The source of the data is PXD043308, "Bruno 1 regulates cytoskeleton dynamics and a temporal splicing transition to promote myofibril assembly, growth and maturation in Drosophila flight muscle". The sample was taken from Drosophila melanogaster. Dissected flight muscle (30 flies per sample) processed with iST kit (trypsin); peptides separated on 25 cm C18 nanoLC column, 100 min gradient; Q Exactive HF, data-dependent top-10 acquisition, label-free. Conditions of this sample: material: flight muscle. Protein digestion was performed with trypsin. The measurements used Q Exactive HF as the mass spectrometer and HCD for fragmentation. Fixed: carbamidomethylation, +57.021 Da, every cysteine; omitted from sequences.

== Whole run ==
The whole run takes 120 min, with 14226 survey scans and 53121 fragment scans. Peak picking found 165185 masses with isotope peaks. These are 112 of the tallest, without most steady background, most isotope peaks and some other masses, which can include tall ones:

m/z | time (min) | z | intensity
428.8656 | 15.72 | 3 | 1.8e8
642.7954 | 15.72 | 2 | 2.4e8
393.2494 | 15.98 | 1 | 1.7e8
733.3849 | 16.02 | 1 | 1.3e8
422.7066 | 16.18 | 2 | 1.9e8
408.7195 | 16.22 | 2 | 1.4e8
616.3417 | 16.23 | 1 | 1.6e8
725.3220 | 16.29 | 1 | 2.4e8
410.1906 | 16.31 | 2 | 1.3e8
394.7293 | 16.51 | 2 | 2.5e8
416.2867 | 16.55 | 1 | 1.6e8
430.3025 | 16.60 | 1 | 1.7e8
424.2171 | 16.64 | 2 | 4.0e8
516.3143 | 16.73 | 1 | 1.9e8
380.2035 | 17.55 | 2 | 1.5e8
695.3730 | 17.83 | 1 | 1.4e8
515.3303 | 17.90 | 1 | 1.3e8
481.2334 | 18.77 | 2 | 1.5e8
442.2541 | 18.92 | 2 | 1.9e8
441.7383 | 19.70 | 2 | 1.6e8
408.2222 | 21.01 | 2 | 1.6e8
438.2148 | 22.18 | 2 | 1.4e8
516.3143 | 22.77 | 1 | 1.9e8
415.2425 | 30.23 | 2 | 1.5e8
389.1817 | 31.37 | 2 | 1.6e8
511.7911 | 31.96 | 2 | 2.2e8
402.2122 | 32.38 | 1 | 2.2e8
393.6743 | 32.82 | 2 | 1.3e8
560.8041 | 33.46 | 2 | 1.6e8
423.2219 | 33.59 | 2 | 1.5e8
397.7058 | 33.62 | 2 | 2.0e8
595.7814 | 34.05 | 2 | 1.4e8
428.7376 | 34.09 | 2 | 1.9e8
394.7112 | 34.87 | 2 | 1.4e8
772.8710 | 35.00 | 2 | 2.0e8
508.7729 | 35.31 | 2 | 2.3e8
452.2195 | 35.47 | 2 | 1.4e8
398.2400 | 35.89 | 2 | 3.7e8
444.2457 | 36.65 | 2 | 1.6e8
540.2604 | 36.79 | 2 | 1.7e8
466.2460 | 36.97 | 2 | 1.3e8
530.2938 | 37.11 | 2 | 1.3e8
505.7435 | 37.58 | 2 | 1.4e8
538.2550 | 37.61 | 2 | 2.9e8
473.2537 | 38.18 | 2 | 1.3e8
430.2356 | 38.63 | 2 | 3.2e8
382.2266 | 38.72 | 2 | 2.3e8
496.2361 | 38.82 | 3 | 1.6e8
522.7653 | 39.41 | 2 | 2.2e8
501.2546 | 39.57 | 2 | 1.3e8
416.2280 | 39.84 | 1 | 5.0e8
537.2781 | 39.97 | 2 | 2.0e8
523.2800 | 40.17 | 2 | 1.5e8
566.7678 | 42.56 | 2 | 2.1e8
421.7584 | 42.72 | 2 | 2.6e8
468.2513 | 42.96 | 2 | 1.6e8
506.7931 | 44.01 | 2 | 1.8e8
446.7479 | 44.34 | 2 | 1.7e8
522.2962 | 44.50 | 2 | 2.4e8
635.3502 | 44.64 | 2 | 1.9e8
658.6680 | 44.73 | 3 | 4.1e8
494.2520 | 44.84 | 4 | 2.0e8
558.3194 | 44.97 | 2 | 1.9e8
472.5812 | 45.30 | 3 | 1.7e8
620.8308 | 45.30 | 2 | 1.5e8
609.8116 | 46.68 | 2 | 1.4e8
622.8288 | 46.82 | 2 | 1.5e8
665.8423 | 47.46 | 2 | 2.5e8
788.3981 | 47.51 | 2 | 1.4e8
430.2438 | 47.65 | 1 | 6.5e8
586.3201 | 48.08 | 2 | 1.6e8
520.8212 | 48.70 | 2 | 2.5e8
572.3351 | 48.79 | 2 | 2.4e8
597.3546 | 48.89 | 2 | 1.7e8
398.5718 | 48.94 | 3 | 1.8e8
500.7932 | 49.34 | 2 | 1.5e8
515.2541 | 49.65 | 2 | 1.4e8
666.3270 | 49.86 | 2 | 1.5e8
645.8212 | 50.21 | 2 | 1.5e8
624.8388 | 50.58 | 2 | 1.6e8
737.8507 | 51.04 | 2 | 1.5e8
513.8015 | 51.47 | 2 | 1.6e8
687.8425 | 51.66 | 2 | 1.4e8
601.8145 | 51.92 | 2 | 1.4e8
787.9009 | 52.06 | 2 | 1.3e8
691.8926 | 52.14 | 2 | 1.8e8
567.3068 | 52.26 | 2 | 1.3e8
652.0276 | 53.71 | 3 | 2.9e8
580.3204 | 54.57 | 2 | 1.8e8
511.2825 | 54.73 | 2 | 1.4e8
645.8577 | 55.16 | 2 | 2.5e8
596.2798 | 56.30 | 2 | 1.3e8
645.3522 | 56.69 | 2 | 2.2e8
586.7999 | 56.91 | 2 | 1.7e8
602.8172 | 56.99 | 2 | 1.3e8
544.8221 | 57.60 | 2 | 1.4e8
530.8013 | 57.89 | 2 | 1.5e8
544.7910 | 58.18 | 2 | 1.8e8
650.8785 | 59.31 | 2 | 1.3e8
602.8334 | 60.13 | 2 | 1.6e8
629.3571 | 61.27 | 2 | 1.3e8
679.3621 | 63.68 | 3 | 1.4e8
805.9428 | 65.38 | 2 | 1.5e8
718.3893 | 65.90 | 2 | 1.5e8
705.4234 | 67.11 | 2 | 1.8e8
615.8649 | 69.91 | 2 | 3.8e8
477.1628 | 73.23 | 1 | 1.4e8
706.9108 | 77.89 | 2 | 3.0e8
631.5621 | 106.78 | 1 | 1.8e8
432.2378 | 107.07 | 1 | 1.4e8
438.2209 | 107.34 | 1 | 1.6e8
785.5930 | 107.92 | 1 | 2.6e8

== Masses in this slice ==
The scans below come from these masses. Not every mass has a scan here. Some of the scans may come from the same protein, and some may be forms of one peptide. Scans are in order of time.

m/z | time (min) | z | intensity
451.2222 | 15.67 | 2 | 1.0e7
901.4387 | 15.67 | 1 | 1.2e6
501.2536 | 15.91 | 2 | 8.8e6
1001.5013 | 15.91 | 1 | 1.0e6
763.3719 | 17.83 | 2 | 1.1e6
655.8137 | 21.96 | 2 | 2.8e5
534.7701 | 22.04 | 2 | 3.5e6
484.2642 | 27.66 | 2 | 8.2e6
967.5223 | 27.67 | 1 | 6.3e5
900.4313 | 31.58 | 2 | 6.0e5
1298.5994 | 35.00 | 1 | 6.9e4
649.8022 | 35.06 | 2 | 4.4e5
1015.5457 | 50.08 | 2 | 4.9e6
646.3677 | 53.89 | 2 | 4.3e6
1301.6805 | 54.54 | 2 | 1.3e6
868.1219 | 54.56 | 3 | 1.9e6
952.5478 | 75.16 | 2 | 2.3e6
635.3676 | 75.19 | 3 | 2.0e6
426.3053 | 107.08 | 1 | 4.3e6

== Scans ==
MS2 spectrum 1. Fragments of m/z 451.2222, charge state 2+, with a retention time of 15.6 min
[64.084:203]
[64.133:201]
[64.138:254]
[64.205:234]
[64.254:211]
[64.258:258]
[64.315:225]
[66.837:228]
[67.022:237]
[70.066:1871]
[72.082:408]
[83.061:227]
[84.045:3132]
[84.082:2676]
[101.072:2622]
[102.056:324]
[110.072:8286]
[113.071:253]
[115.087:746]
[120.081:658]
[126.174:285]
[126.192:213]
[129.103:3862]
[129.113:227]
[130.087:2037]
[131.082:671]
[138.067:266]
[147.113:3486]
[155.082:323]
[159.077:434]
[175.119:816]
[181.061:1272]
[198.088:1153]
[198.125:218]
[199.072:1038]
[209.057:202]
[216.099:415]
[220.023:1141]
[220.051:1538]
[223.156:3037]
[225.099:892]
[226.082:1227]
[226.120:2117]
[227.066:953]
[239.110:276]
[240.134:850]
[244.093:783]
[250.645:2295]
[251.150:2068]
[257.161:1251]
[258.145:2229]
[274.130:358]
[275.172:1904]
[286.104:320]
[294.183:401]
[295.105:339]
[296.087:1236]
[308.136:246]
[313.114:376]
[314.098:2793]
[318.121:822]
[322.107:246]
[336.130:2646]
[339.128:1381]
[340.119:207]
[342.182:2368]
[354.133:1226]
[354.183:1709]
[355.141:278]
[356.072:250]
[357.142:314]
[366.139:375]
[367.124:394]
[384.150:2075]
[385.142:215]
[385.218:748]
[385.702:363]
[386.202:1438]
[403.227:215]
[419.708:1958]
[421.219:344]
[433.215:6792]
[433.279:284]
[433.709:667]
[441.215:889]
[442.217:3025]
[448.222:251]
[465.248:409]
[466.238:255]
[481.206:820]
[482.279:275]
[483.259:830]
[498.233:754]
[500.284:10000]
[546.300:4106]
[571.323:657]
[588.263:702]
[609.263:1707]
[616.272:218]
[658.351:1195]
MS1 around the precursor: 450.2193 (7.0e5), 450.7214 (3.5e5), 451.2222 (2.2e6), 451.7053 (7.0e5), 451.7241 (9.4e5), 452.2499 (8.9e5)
ID: QDSAPQQK (confidence 0.99)
Peaks accounted for: 70.066 Imm-P, 84.045 Imm-Q-17, 84.082 Imm-K-17, 101.072 a1, 129.103 y1-18, 130.087 y1-17, 147.113 y1, 216.099 a2, 226.082 b2-18, 227.066 b2-17, 244.093 b2, 250.645 y4^2, 257.161 y2-18, 258.145 y2-17, 275.172 y2, 313.114 b3-18, 314.098 b3-17, 384.150 b4-18, 385.218 y3-18, 386.202 y3-17, 403.227 y3, 442.217 parent-18^2, 481.206 b5-18, 483.259 y4-17, 500.284 y4, 571.323 y5, 609.263 b6-18, 658.351 y6

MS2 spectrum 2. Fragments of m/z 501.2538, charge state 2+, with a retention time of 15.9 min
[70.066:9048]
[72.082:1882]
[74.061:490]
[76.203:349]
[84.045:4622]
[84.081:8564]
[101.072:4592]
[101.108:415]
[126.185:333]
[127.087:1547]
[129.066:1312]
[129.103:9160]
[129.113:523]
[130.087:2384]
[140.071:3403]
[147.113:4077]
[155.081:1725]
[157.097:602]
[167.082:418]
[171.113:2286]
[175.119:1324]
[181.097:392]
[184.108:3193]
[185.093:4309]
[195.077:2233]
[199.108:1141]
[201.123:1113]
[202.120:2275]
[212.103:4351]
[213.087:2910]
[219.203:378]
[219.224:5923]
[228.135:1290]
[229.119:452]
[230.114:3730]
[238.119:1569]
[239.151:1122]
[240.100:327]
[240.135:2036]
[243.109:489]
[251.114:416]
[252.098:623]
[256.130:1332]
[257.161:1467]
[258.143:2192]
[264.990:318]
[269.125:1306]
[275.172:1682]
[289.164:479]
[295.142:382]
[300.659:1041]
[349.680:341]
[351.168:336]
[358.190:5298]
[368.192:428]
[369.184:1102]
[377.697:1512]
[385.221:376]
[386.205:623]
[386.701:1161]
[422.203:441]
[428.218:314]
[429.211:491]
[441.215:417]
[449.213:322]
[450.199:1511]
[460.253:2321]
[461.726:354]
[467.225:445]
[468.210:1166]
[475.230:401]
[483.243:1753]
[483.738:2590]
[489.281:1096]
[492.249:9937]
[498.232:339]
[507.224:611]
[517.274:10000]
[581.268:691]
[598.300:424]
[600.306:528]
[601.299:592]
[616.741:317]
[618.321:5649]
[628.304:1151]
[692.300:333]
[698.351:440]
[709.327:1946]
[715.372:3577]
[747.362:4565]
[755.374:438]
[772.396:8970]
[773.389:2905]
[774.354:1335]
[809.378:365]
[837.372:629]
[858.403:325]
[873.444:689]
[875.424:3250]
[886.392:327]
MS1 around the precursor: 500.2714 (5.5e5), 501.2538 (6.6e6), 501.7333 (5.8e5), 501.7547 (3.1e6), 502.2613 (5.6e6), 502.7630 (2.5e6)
ID: QTGPTGGQQK (confidence 0.99)
Peaks accounted for: 70.066 Imm-P, 74.061 Imm-T, 84.045 Imm-Q-17, 84.081 Imm-K-17, 101.072 a1, 101.108 Imm-K, 127.087 internal GP-28, 129.103 y1-18, 130.087 y1-17, 147.113 y1, 155.081 internal GP, 171.113 internal PT-28, 181.097 internal PT-18, 199.108 internal PT, 202.120 a2, 212.103 b2-18, 213.087 b2-17, 230.114 b2, 238.119 internal TGP-18, 243.109 internal GGQ, 256.130 internal TGP, 257.161 y2-18, 258.143 y2-17, 269.125 b3-18, 275.172 y2, 300.659 y6-18^2, 349.680 y7-17^2, 358.190 y7^2, 377.697 y8-18^2, 385.221 y3-18, 386.205 y3-17, 386.701 y8^2, 428.218 y9-18^2, 460.253 y4, 467.225 b5-18, 468.210 b5-17, 492.249 parent-18^2, 517.274 y5, 581.268 b7-18, 600.306 y6-18, 601.299 y6-17, 618.321 y6, 698.351 y7-17, 709.327 b8-18, 715.372 y7, 755.374 y8-17, 772.396 y8, 873.444 y9

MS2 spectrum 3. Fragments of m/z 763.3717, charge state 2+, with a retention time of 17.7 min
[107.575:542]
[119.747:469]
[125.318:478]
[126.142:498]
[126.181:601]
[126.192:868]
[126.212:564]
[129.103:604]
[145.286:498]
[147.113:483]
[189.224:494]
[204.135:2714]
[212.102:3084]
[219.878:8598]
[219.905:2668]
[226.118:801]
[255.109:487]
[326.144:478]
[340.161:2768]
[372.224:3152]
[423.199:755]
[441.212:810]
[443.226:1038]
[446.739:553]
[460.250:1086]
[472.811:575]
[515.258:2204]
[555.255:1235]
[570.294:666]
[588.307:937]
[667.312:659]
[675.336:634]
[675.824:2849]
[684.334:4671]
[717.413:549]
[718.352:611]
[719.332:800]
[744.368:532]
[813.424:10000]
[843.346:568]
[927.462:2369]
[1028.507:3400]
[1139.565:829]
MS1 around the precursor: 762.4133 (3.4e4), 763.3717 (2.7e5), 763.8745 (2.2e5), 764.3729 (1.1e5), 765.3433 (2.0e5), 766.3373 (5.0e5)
ID: ASPNQTNPQQQQGK (confidence 0.99)
Peaks accounted for: 129.103 y1-18, 147.113 y1, 204.135 y2, 212.102 internal PN, 226.118 internal PQ, 340.161 internal PNQ, 441.212 internal PNQT, 443.226 y4-17, 460.250 y4, 588.307 y5, 667.312 internal PQQQQG, 675.336 y12-18^2, 675.824 y12-17^2, 684.334 y12^2, 719.332 y13-17^2, 813.424 y7, 927.462 y8, 1028.507 y9

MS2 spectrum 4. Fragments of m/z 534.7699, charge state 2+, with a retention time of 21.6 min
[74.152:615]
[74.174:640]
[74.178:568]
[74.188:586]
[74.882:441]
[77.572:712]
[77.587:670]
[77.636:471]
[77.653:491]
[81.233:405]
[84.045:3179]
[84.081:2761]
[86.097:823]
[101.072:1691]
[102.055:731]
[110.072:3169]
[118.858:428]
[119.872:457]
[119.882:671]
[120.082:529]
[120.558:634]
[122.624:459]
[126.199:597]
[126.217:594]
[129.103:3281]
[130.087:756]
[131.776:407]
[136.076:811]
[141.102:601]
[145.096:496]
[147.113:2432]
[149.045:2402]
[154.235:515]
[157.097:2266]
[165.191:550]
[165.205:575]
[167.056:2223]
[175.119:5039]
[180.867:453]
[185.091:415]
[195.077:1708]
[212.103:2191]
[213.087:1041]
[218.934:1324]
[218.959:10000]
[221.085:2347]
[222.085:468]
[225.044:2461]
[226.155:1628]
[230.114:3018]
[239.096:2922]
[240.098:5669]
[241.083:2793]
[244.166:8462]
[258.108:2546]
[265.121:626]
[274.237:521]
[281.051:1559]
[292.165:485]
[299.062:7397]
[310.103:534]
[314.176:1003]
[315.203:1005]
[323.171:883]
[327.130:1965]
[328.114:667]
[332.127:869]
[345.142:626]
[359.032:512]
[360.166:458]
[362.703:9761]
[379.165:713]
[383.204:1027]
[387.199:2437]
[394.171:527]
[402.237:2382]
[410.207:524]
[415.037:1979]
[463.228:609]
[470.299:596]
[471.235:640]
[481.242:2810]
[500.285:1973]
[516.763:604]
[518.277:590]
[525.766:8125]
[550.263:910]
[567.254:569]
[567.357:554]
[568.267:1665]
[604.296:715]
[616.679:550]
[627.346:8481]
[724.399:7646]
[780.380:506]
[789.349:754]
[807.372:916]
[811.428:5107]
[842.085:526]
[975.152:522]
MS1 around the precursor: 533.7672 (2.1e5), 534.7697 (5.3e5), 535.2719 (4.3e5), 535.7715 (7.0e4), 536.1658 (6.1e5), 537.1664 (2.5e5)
ID: QESPPQSAPK (confidence 0.99)
Peaks accounted for: 84.045 Imm-E-18, 84.081 Imm-K-17, 101.072 a1, 102.055 Imm-E, 129.103 y1-18, 130.087 y1-17, 147.113 y1, 157.097 internal SP-28, 185.091 internal SP, 226.155 y2-18, 230.114 a2, 240.098 b2-18, 241.083 b2-17, 244.166 y2, 258.108 b2, 314.176 y6^2, 315.203 y3, 323.171 internal PPQ, 327.130 b3-18, 328.114 b3-17, 345.142 b3, 362.703 y7^2, 402.237 y4, 481.242 internal PPQSA, 525.766 parent-18^2, 627.346 y6, 724.399 y7, 811.428 y8

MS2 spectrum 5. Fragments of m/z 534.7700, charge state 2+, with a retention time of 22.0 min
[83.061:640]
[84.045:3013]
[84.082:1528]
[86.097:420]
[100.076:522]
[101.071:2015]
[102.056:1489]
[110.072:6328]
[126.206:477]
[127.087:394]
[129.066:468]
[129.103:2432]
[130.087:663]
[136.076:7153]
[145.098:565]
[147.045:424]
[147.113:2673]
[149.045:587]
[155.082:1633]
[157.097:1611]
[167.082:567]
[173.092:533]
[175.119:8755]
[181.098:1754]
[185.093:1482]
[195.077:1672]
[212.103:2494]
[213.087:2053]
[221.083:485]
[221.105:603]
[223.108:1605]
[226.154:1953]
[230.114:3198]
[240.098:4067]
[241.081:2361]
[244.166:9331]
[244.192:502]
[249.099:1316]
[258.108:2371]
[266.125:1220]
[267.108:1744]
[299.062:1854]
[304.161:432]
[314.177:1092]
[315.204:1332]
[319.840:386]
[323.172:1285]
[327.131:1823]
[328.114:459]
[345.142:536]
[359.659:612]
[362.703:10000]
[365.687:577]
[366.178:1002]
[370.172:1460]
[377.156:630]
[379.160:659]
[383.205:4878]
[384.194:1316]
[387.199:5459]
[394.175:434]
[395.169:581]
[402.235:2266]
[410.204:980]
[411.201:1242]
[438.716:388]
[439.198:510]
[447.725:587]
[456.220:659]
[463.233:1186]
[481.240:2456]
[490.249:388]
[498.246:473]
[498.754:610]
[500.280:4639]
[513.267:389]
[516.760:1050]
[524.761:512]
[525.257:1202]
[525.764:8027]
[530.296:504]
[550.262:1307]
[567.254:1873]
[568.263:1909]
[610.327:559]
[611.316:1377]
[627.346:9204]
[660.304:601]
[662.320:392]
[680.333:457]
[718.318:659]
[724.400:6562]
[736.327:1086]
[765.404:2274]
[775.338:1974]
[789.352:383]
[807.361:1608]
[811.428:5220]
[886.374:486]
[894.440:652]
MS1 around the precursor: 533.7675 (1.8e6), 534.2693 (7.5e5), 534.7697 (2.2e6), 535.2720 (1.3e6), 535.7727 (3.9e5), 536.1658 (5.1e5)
Same precursor as scan 4 and at about the same time. The peaks in common include scan 4's y2, y3, y4, y6, y6^2, y7, y7^2 and y8.
ID: QESPPQSAPK (confidence 0.99)
Peaks accounted for: 84.045 Imm-E-18, 84.082 Imm-K-17, 101.071 a1, 102.056 Imm-E, 129.103 y1-18, 130.087 y1-17, 147.113 y1, 157.097 internal SP-28, 167.082 internal SP-18, 185.093 internal SP, 226.154 y2-18, 230.114 a2, 240.098 b2-18, 241.081 b2-17, 244.166 y2, 258.108 b2, 314.177 y6^2, 315.204 y3, 323.172 internal PPQ, 327.131 b3-18, 328.114 b3-17, 345.142 b3, 362.703 y7^2, 402.235 y4, 410.204 internal SPPQ, 481.240 internal PPQSA, 513.267 y5-17, 525.764 parent-18^2, 530.296 y5, 627.346 y6, 724.400 y7, 736.327 b7-18, 807.361 b8-18, 811.428 y8

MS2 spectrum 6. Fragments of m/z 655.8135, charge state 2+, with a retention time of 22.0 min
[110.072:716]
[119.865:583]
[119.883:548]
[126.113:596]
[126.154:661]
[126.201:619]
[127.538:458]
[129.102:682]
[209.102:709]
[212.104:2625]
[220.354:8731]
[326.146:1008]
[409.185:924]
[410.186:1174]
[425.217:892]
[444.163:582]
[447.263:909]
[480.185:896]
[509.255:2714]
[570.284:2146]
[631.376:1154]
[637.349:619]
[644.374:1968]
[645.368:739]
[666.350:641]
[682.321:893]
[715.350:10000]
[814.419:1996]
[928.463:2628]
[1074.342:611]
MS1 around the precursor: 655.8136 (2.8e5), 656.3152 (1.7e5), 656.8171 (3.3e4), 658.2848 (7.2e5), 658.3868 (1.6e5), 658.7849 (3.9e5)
ID: GNPNNVGGANSGPR (confidence 0.90)
Peaks accounted for: 326.146 internal NPN, 425.217 internal PNNV, 480.185 b5-17, 570.284 y12^2, 715.350 y8, 814.419 y9, 928.463 y10

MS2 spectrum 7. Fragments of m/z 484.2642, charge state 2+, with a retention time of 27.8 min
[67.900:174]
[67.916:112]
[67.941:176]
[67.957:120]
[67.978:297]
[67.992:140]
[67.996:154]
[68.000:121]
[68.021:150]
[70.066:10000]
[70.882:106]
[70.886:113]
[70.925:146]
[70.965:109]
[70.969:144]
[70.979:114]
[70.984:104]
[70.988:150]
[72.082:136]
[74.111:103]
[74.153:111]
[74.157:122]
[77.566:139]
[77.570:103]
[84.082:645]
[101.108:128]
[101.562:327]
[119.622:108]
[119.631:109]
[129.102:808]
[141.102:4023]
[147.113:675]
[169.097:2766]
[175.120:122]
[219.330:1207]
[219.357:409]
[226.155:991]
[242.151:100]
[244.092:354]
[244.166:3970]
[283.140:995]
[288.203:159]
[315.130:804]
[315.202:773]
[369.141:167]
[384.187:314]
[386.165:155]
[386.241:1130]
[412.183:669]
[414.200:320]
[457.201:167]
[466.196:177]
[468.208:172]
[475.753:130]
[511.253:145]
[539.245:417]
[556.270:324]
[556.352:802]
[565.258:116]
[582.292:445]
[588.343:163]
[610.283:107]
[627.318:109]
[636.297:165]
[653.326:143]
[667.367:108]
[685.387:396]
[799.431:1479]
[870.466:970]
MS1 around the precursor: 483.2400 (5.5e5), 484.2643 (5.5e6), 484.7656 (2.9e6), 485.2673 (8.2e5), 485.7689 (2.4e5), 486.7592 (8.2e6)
ID: PANEAVAAPK (confidence 0.99)
Peaks accounted for: 70.066 Imm-P, 72.082 Imm-V, 84.082 Imm-K-17, 101.108 Imm-K, 129.102 y1-18, 141.102 a2, 147.113 y1, 169.097 b2, 226.155 y2-18, 242.151 internal AVA, 244.092 internal NE, 244.166 y2, 283.140 b3, 315.130 internal ANE, 315.202 y3, 384.187 a4, 386.165 internal ANEA, 386.241 y4, 412.183 b4, 414.200 internal NEAV, 466.196 b5-17, 475.753 parent-17^2, 556.352 y6, 565.258 b6-17, 582.292 b6, 636.297 b7-17, 653.326 b7, 685.387 y7, 799.431 y8, 870.466 y9

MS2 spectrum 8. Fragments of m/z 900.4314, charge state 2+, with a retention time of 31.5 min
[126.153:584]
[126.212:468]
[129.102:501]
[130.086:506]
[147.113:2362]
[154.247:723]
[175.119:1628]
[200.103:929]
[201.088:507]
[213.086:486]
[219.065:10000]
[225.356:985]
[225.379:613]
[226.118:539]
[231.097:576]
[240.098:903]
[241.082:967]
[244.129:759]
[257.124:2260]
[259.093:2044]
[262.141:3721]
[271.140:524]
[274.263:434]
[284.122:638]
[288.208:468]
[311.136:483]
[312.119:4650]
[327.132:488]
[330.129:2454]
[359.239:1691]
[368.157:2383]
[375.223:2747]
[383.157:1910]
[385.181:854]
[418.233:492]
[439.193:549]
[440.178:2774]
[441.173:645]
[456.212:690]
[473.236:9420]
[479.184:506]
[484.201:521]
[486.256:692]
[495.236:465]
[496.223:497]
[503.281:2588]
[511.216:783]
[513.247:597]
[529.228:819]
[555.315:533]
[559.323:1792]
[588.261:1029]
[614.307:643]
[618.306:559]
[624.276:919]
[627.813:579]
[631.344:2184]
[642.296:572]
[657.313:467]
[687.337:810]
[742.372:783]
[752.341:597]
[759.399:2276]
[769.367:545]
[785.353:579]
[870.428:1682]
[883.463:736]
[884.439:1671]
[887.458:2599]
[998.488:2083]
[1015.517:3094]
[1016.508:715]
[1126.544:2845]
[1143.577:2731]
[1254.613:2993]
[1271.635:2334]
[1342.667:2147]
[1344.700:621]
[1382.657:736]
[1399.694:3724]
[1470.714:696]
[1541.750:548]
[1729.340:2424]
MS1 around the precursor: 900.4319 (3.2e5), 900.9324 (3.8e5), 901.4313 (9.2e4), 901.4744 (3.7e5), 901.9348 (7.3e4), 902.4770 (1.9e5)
ID: EEAAGAQQQQQQQLDK (confidence 0.99)
Peaks accounted for: 129.102 y1-18, 130.086 y1-17, 147.113 y1, 200.103 internal AQ, 201.088 internal EA, 231.097 a2, 241.082 b2-18, 244.129 y2-18, 257.124 internal QQ, 259.093 b2, 262.141 y2, 271.140 internal AAGA, 312.119 b3-18, 330.129 b3, 375.223 y3, 383.157 b4-18, 385.181 internal QQQ, 440.178 b5-18, 486.256 y4-17, 503.281 y4, 511.216 b6-18, 529.228 b6, 614.307 y5-17, 627.813 y10-17^2, 631.344 y5, 742.372 y6-17, 759.399 y6, 785.353 b8, 870.428 y7-17, 887.458 y7, 998.488 y8-17, 1015.517 y8, 1126.544 y9-17, 1143.577 y9, 1254.613 y10-17, 1271.635 y10, 1342.667 y11, 1382.657 y12-17, 1399.694 y12, 1470.714 y13, 1541.750 y14

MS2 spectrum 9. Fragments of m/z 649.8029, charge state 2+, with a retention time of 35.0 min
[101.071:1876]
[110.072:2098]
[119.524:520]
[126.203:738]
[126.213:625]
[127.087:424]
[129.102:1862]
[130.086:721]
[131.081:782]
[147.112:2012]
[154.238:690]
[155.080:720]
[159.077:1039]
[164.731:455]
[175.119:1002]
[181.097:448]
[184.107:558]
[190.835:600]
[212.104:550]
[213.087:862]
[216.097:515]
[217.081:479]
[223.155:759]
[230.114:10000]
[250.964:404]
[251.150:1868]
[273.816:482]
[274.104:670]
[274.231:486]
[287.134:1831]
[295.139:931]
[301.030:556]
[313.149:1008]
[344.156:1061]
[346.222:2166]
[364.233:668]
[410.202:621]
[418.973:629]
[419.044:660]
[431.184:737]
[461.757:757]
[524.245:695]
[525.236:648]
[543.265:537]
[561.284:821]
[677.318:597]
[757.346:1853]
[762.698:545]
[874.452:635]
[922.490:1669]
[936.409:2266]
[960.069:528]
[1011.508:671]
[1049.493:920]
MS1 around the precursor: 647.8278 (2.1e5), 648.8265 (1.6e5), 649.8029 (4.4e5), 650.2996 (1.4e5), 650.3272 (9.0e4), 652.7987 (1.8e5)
ID: AGTPTNPASASGGPN (confidence 0.90)
Peaks accounted for: 101.071 a2, 212.104 b3-18, 213.087 y2-17, 216.097 internal ASG, 230.114 b3, 287.134 y3, 295.139 internal PTN-18, 313.149 internal PTN, 344.156 y4, 410.202 b5-18, 431.184 y5, 524.245 b6-18, 525.236 b6-17, 757.346 y9

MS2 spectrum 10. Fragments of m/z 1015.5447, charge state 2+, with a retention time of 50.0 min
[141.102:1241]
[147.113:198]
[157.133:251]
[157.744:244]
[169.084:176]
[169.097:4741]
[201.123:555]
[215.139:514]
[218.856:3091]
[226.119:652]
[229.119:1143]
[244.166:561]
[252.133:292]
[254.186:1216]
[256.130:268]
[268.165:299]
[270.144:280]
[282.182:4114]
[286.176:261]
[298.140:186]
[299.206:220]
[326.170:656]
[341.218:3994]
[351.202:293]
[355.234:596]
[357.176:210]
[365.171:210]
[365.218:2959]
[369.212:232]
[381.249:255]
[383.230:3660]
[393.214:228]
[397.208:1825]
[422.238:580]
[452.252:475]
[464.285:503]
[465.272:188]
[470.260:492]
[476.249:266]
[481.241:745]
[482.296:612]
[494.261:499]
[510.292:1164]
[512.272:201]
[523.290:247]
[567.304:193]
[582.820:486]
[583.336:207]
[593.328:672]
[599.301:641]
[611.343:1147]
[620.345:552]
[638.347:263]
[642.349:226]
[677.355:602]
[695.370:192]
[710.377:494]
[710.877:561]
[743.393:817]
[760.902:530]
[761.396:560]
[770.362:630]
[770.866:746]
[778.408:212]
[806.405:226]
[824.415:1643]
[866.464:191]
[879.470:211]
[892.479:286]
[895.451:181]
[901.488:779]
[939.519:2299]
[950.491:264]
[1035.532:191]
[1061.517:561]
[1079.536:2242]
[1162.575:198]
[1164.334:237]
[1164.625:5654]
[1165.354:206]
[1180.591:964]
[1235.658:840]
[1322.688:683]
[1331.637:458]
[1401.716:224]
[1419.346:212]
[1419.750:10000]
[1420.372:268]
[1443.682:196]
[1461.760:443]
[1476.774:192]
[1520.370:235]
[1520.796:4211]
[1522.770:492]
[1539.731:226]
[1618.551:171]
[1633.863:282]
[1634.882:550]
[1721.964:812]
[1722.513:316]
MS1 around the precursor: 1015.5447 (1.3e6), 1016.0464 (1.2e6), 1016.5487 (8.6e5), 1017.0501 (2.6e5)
ID: VEPAITPSAPQPVTTAEPPK (confidence 0.99)
Peaks accounted for: 141.102 internal PA-28, 147.113 y1, 169.097 internal PA, 201.123 a2, 215.139 internal IT, 226.119 internal PQ, 229.119 b2, 244.166 y2, 256.130 internal PSA, 268.165 internal AIT-18, 282.182 internal PAI, 286.176 internal AIT, 298.140 internal EPA, 326.170 b3, 341.218 y3, 357.176 internal TPSA, 369.212 a4, 383.230 internal PAIT, 397.208 b4, 422.238 internal PQPV, 452.252 y4-18, 470.260 y4, 481.241 internal PSAPQ, 482.296 a5, 510.292 b5, 523.290 y5-18, 582.820 y11^2, 593.328 b6-18, 599.301 internal PVTTAE, 611.343 b6, 642.349 y6, 710.377 y14^2, 710.877 y14^2 iso1, 743.393 y7, 760.902 y15^2, 866.464 b9, 892.479 y18-18^2, 901.488 y18^2, 939.519 y9, 1164.625 y11, 1235.658 y12, 1322.688 y13, 1419.750 y14, 1520.796 y15

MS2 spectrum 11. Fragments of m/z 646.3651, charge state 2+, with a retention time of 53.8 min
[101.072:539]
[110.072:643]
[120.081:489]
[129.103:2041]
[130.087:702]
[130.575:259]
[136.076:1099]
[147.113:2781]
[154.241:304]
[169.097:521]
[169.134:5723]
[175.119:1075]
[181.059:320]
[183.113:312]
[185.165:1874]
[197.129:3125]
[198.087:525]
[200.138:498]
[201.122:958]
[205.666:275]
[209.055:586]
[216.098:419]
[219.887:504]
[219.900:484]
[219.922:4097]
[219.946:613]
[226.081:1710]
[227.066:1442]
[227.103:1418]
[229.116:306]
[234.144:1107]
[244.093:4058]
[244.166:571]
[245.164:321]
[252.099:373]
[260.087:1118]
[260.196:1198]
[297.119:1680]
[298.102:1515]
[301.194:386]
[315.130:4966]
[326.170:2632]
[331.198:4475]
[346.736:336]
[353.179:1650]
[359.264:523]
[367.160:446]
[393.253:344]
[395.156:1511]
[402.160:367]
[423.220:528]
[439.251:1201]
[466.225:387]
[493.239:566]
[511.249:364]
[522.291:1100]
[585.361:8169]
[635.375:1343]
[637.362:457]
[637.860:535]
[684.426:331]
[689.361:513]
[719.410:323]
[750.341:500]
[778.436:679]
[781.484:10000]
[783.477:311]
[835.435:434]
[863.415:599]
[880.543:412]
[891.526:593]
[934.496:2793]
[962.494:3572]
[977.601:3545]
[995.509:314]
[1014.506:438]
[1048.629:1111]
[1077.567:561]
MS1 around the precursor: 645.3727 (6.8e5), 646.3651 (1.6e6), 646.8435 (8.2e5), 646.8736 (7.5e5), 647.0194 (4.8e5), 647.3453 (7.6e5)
ID: QDAPVPVPEVIK (confidence 0.99)
Peaks accounted for: 101.072 a1, 129.103 y1-18, 130.087 y1-17, 147.113 y1, 169.097 internal AP, 169.134 internal PV-28, 197.129 internal PV, 201.122 internal EV-28, 216.098 a2, 226.081 b2-18, 227.066 b2-17, 227.103 internal PE, 229.116 internal EV, 244.093 b2, 260.196 y2, 297.119 b3-18, 298.102 b3-17, 315.130 b3, 326.170 internal VPE, 359.264 y3, 395.156 b4-17, 423.220 internal PVPE, 439.251 internal PEVI, 493.239 b5-18, 511.249 b5, 522.291 internal PVPEV, 585.361 y5, 635.375 internal PVPEVI, 637.362 parent-18^2, 637.860 parent-17^2, 684.426 y6, 689.361 b7-18, 781.484 y7, 880.543 y8, 977.601 y9, 1014.506 b10-18, 1048.629 y10

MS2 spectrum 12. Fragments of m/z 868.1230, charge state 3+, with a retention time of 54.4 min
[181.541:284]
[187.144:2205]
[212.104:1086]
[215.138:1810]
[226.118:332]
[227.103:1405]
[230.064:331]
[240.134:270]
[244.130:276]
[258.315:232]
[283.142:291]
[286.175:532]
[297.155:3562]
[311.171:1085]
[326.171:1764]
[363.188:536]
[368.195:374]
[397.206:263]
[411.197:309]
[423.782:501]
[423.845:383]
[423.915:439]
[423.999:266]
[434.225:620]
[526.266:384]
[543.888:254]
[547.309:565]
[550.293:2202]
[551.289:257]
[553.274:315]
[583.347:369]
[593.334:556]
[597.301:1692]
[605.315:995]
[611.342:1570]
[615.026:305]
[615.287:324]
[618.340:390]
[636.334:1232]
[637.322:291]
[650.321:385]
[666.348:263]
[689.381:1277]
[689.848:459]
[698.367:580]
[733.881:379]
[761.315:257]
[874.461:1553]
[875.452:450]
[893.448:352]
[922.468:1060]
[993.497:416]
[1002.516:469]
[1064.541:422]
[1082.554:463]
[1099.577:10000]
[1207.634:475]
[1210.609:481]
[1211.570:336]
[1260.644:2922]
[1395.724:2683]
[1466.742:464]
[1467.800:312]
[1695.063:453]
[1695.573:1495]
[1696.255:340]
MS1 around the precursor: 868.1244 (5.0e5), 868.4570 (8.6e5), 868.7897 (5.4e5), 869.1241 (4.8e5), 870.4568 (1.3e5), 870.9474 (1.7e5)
ID: TLAPEVPNVSQAPAQPQGQAALASEK (confidence 0.99)
Peaks accounted for: 187.144 a2, 212.104 internal PN, 215.138 b2, 226.118 internal QP, 227.103 internal PE, 240.134 internal APA, 283.142 internal PQG, 286.175 b3, 297.155 internal QAP, 311.171 internal VPN, 326.171 internal PEV, 363.188 y3, 368.195 internal QAPA, 397.206 internal APEV, 411.197 internal QPQG, 434.225 y4, 526.266 internal PNVSQ, 547.309 y5, 550.293 y11^2, 553.274 internal PQGQAA, 583.347 a6, 593.334 b6-18, 597.301 internal PNVSQA, 605.315 y12-18^2, 611.342 b6, 618.340 y6, 636.334 internal PEVPNV, 689.381 y7, 689.848 y14-17^2, 698.367 y14^2, 733.881 y15^2, 874.461 y9, 1002.516 y10, 1082.554 y11-17, 1099.577 y11, 1207.634 b12, 1210.609 y12-17, 1395.724 y14, 1466.742 y15

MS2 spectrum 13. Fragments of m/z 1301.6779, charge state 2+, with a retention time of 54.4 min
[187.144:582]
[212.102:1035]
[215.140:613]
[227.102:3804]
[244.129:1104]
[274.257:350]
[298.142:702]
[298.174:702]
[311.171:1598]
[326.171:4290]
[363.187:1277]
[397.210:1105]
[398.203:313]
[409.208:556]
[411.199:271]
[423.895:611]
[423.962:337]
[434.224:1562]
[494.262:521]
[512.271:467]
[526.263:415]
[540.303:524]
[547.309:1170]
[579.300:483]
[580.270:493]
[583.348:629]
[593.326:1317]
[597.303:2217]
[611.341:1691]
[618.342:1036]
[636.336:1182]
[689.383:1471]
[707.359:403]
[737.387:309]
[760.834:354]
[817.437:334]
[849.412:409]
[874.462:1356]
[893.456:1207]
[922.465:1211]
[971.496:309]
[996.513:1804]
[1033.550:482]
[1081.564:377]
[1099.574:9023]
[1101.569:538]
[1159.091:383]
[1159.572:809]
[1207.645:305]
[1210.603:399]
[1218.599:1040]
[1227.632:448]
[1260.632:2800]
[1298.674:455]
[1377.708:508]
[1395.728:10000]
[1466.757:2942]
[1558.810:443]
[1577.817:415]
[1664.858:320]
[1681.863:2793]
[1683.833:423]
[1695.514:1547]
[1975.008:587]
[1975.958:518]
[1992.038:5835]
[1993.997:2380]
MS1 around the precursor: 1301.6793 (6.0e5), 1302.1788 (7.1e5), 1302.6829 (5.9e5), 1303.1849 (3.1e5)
Same neutral mass as scan 12, in a different charge state and at about the same time. Recurring here: scan 12's y4, y5, y6, y7, y9, y11, y14 and y15.
ID: TLAPEVPNVSQAPAQPQGQAALASEK (confidence 0.99)
Peaks accounted for: 187.144 a2, 212.102 internal PN, 215.140 b2, 227.102 internal PE, 298.142 internal APE, 311.171 internal VPN, 326.171 internal PEV, 363.187 y3, 397.210 internal APEV, 398.203 internal PNVS, 411.199 internal QPQG, 434.224 y4, 494.262 b5-18, 512.271 b5, 526.263 internal PNVSQ, 547.309 y5, 583.348 a6, 593.326 b6-18, 597.303 internal PNVSQA, 611.341 b6, 618.342 y6, 636.336 internal PEVPNV, 689.383 y7, 817.437 y8, 874.462 y9, 996.513 y20^2, 1081.564 y11-18, 1099.574 y11, 1101.569 y22-18^2, 1159.091 y23^2, 1207.645 b12, 1210.603 y12-17, 1227.632 y12, 1298.674 y13, 1377.708 y14-18, 1395.728 y14, 1466.757 y15, 1681.863 y17, 1975.008 y20-17, 1992.038 y20

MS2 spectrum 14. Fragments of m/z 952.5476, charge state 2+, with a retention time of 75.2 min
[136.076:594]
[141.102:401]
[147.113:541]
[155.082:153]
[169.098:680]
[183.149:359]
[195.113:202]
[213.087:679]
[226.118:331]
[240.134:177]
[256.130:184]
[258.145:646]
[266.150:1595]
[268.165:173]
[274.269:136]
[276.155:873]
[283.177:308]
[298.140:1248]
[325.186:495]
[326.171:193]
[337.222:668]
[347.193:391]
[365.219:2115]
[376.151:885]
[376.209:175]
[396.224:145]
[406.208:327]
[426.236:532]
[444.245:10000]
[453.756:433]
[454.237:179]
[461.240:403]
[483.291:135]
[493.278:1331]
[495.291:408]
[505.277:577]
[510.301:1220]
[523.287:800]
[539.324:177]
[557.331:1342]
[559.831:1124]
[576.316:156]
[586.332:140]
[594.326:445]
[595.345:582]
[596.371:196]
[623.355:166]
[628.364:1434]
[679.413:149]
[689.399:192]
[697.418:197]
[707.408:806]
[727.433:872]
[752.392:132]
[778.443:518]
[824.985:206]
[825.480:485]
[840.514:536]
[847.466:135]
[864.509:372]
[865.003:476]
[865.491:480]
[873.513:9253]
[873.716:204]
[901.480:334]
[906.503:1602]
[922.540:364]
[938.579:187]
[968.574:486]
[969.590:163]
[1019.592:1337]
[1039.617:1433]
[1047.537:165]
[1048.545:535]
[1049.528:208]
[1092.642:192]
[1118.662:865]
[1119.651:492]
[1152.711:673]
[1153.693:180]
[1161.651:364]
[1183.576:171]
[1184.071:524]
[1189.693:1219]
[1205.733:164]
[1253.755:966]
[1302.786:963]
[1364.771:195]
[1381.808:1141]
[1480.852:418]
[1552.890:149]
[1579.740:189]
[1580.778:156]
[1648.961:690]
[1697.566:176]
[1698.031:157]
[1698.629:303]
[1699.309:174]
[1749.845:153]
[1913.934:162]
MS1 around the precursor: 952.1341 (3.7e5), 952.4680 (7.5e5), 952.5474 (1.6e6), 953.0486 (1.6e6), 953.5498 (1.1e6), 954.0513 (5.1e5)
ID: SAPPAVQTLAQIVALPAEK (confidence 0.99)
Peaks accounted for: 141.102 internal AP-28, 147.113 y1, 169.098 internal AP, 195.113 internal PP, 256.130 b3, 258.145 y2-18, 266.150 internal APP, 268.165 internal PAV, 276.155 y2, 298.140 internal PAE, 347.193 y3, 365.219 internal PPAV, 396.224 internal PAVQ, 406.208 b5-18, 426.236 y4-18, 444.245 y4, 493.278 internal PPAVQ, 495.291 a6, 505.277 b6-18, 523.287 b6, 539.324 y5-18, 557.331 y5, 594.326 internal PPAVQT, 628.364 y6, 727.433 y7, 752.392 b8, 824.985 y16^2, 840.514 y8, 847.466 b9-18, 864.509 y17-18^2, 865.003 y17-17^2, 873.513 y17^2, 968.574 y9, 1039.617 y10, 1047.537 b11-17, 1152.711 y11, 1253.755 y12, 1364.771 y13-17, 1381.808 y13, 1480.852 y14, 1648.961 y16

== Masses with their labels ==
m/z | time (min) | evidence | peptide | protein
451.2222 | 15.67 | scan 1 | QDSAPQQK | uncNacbeta
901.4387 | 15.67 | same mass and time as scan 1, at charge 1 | QDSAPQQK | uncNacbeta
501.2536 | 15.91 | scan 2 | QTGPTGGQQK | uncNacbeta
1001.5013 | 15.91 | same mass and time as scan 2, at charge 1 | QTGPTGGQQK | uncNacbeta
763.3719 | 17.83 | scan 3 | ASPNQTNPQQQQGK | uncNacbeta
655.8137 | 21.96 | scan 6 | GNPNNVGGANSGPR | Larp4B
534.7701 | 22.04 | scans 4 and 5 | QESPPQSAPK | uncNacbeta
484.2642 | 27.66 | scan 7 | PANEAVAAPK | uncNacbeta
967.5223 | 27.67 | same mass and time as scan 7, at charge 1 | PANEAVAAPK | uncNacbeta
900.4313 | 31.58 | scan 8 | EEAAGAQQQQQQQLDK | Larp4B
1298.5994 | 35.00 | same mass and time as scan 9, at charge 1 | AGTPTNPASASGGPN | uncNacbeta
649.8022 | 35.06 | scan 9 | AGTPTNPASASGGPN | uncNacbeta
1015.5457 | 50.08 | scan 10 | VEPAITPSAPQPVTTAEPPK | uncNacbeta
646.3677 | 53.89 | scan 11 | QDAPVPVPEVIK | uncNacbeta
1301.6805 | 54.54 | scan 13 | TLAPEVPNVSQAPAQPQGQAALASEK | uncNacbeta
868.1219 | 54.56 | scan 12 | TLAPEVPNVSQAPAQPQGQAALASEK | uncNacbeta
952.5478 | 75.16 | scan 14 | SAPPAVQTLAQIVALPAEK | uncNacbeta
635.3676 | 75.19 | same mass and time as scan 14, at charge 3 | SAPPAVQTLAQIVALPAEK | uncNacbeta
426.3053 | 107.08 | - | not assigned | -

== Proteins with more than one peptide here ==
- Scans 1, 2, 3, 4, 5, 7, 9, 10, 11, 12, 13 and 14: 10 peptides of Transcription factor BTF3 (uncNacbeta, Q9VPR2). These scans cover residues 362-390, 404-423, 448-457, 488-495, 523-560, 724-737, 747-756 and 781-795 of its 795 residues.
- Scans 6 and 8: 2 peptides of La-related protein Larp4B (Larp4B, Q9I7T7). These scans cover residues 571-584 and 1255-1270 of its 1531 residues.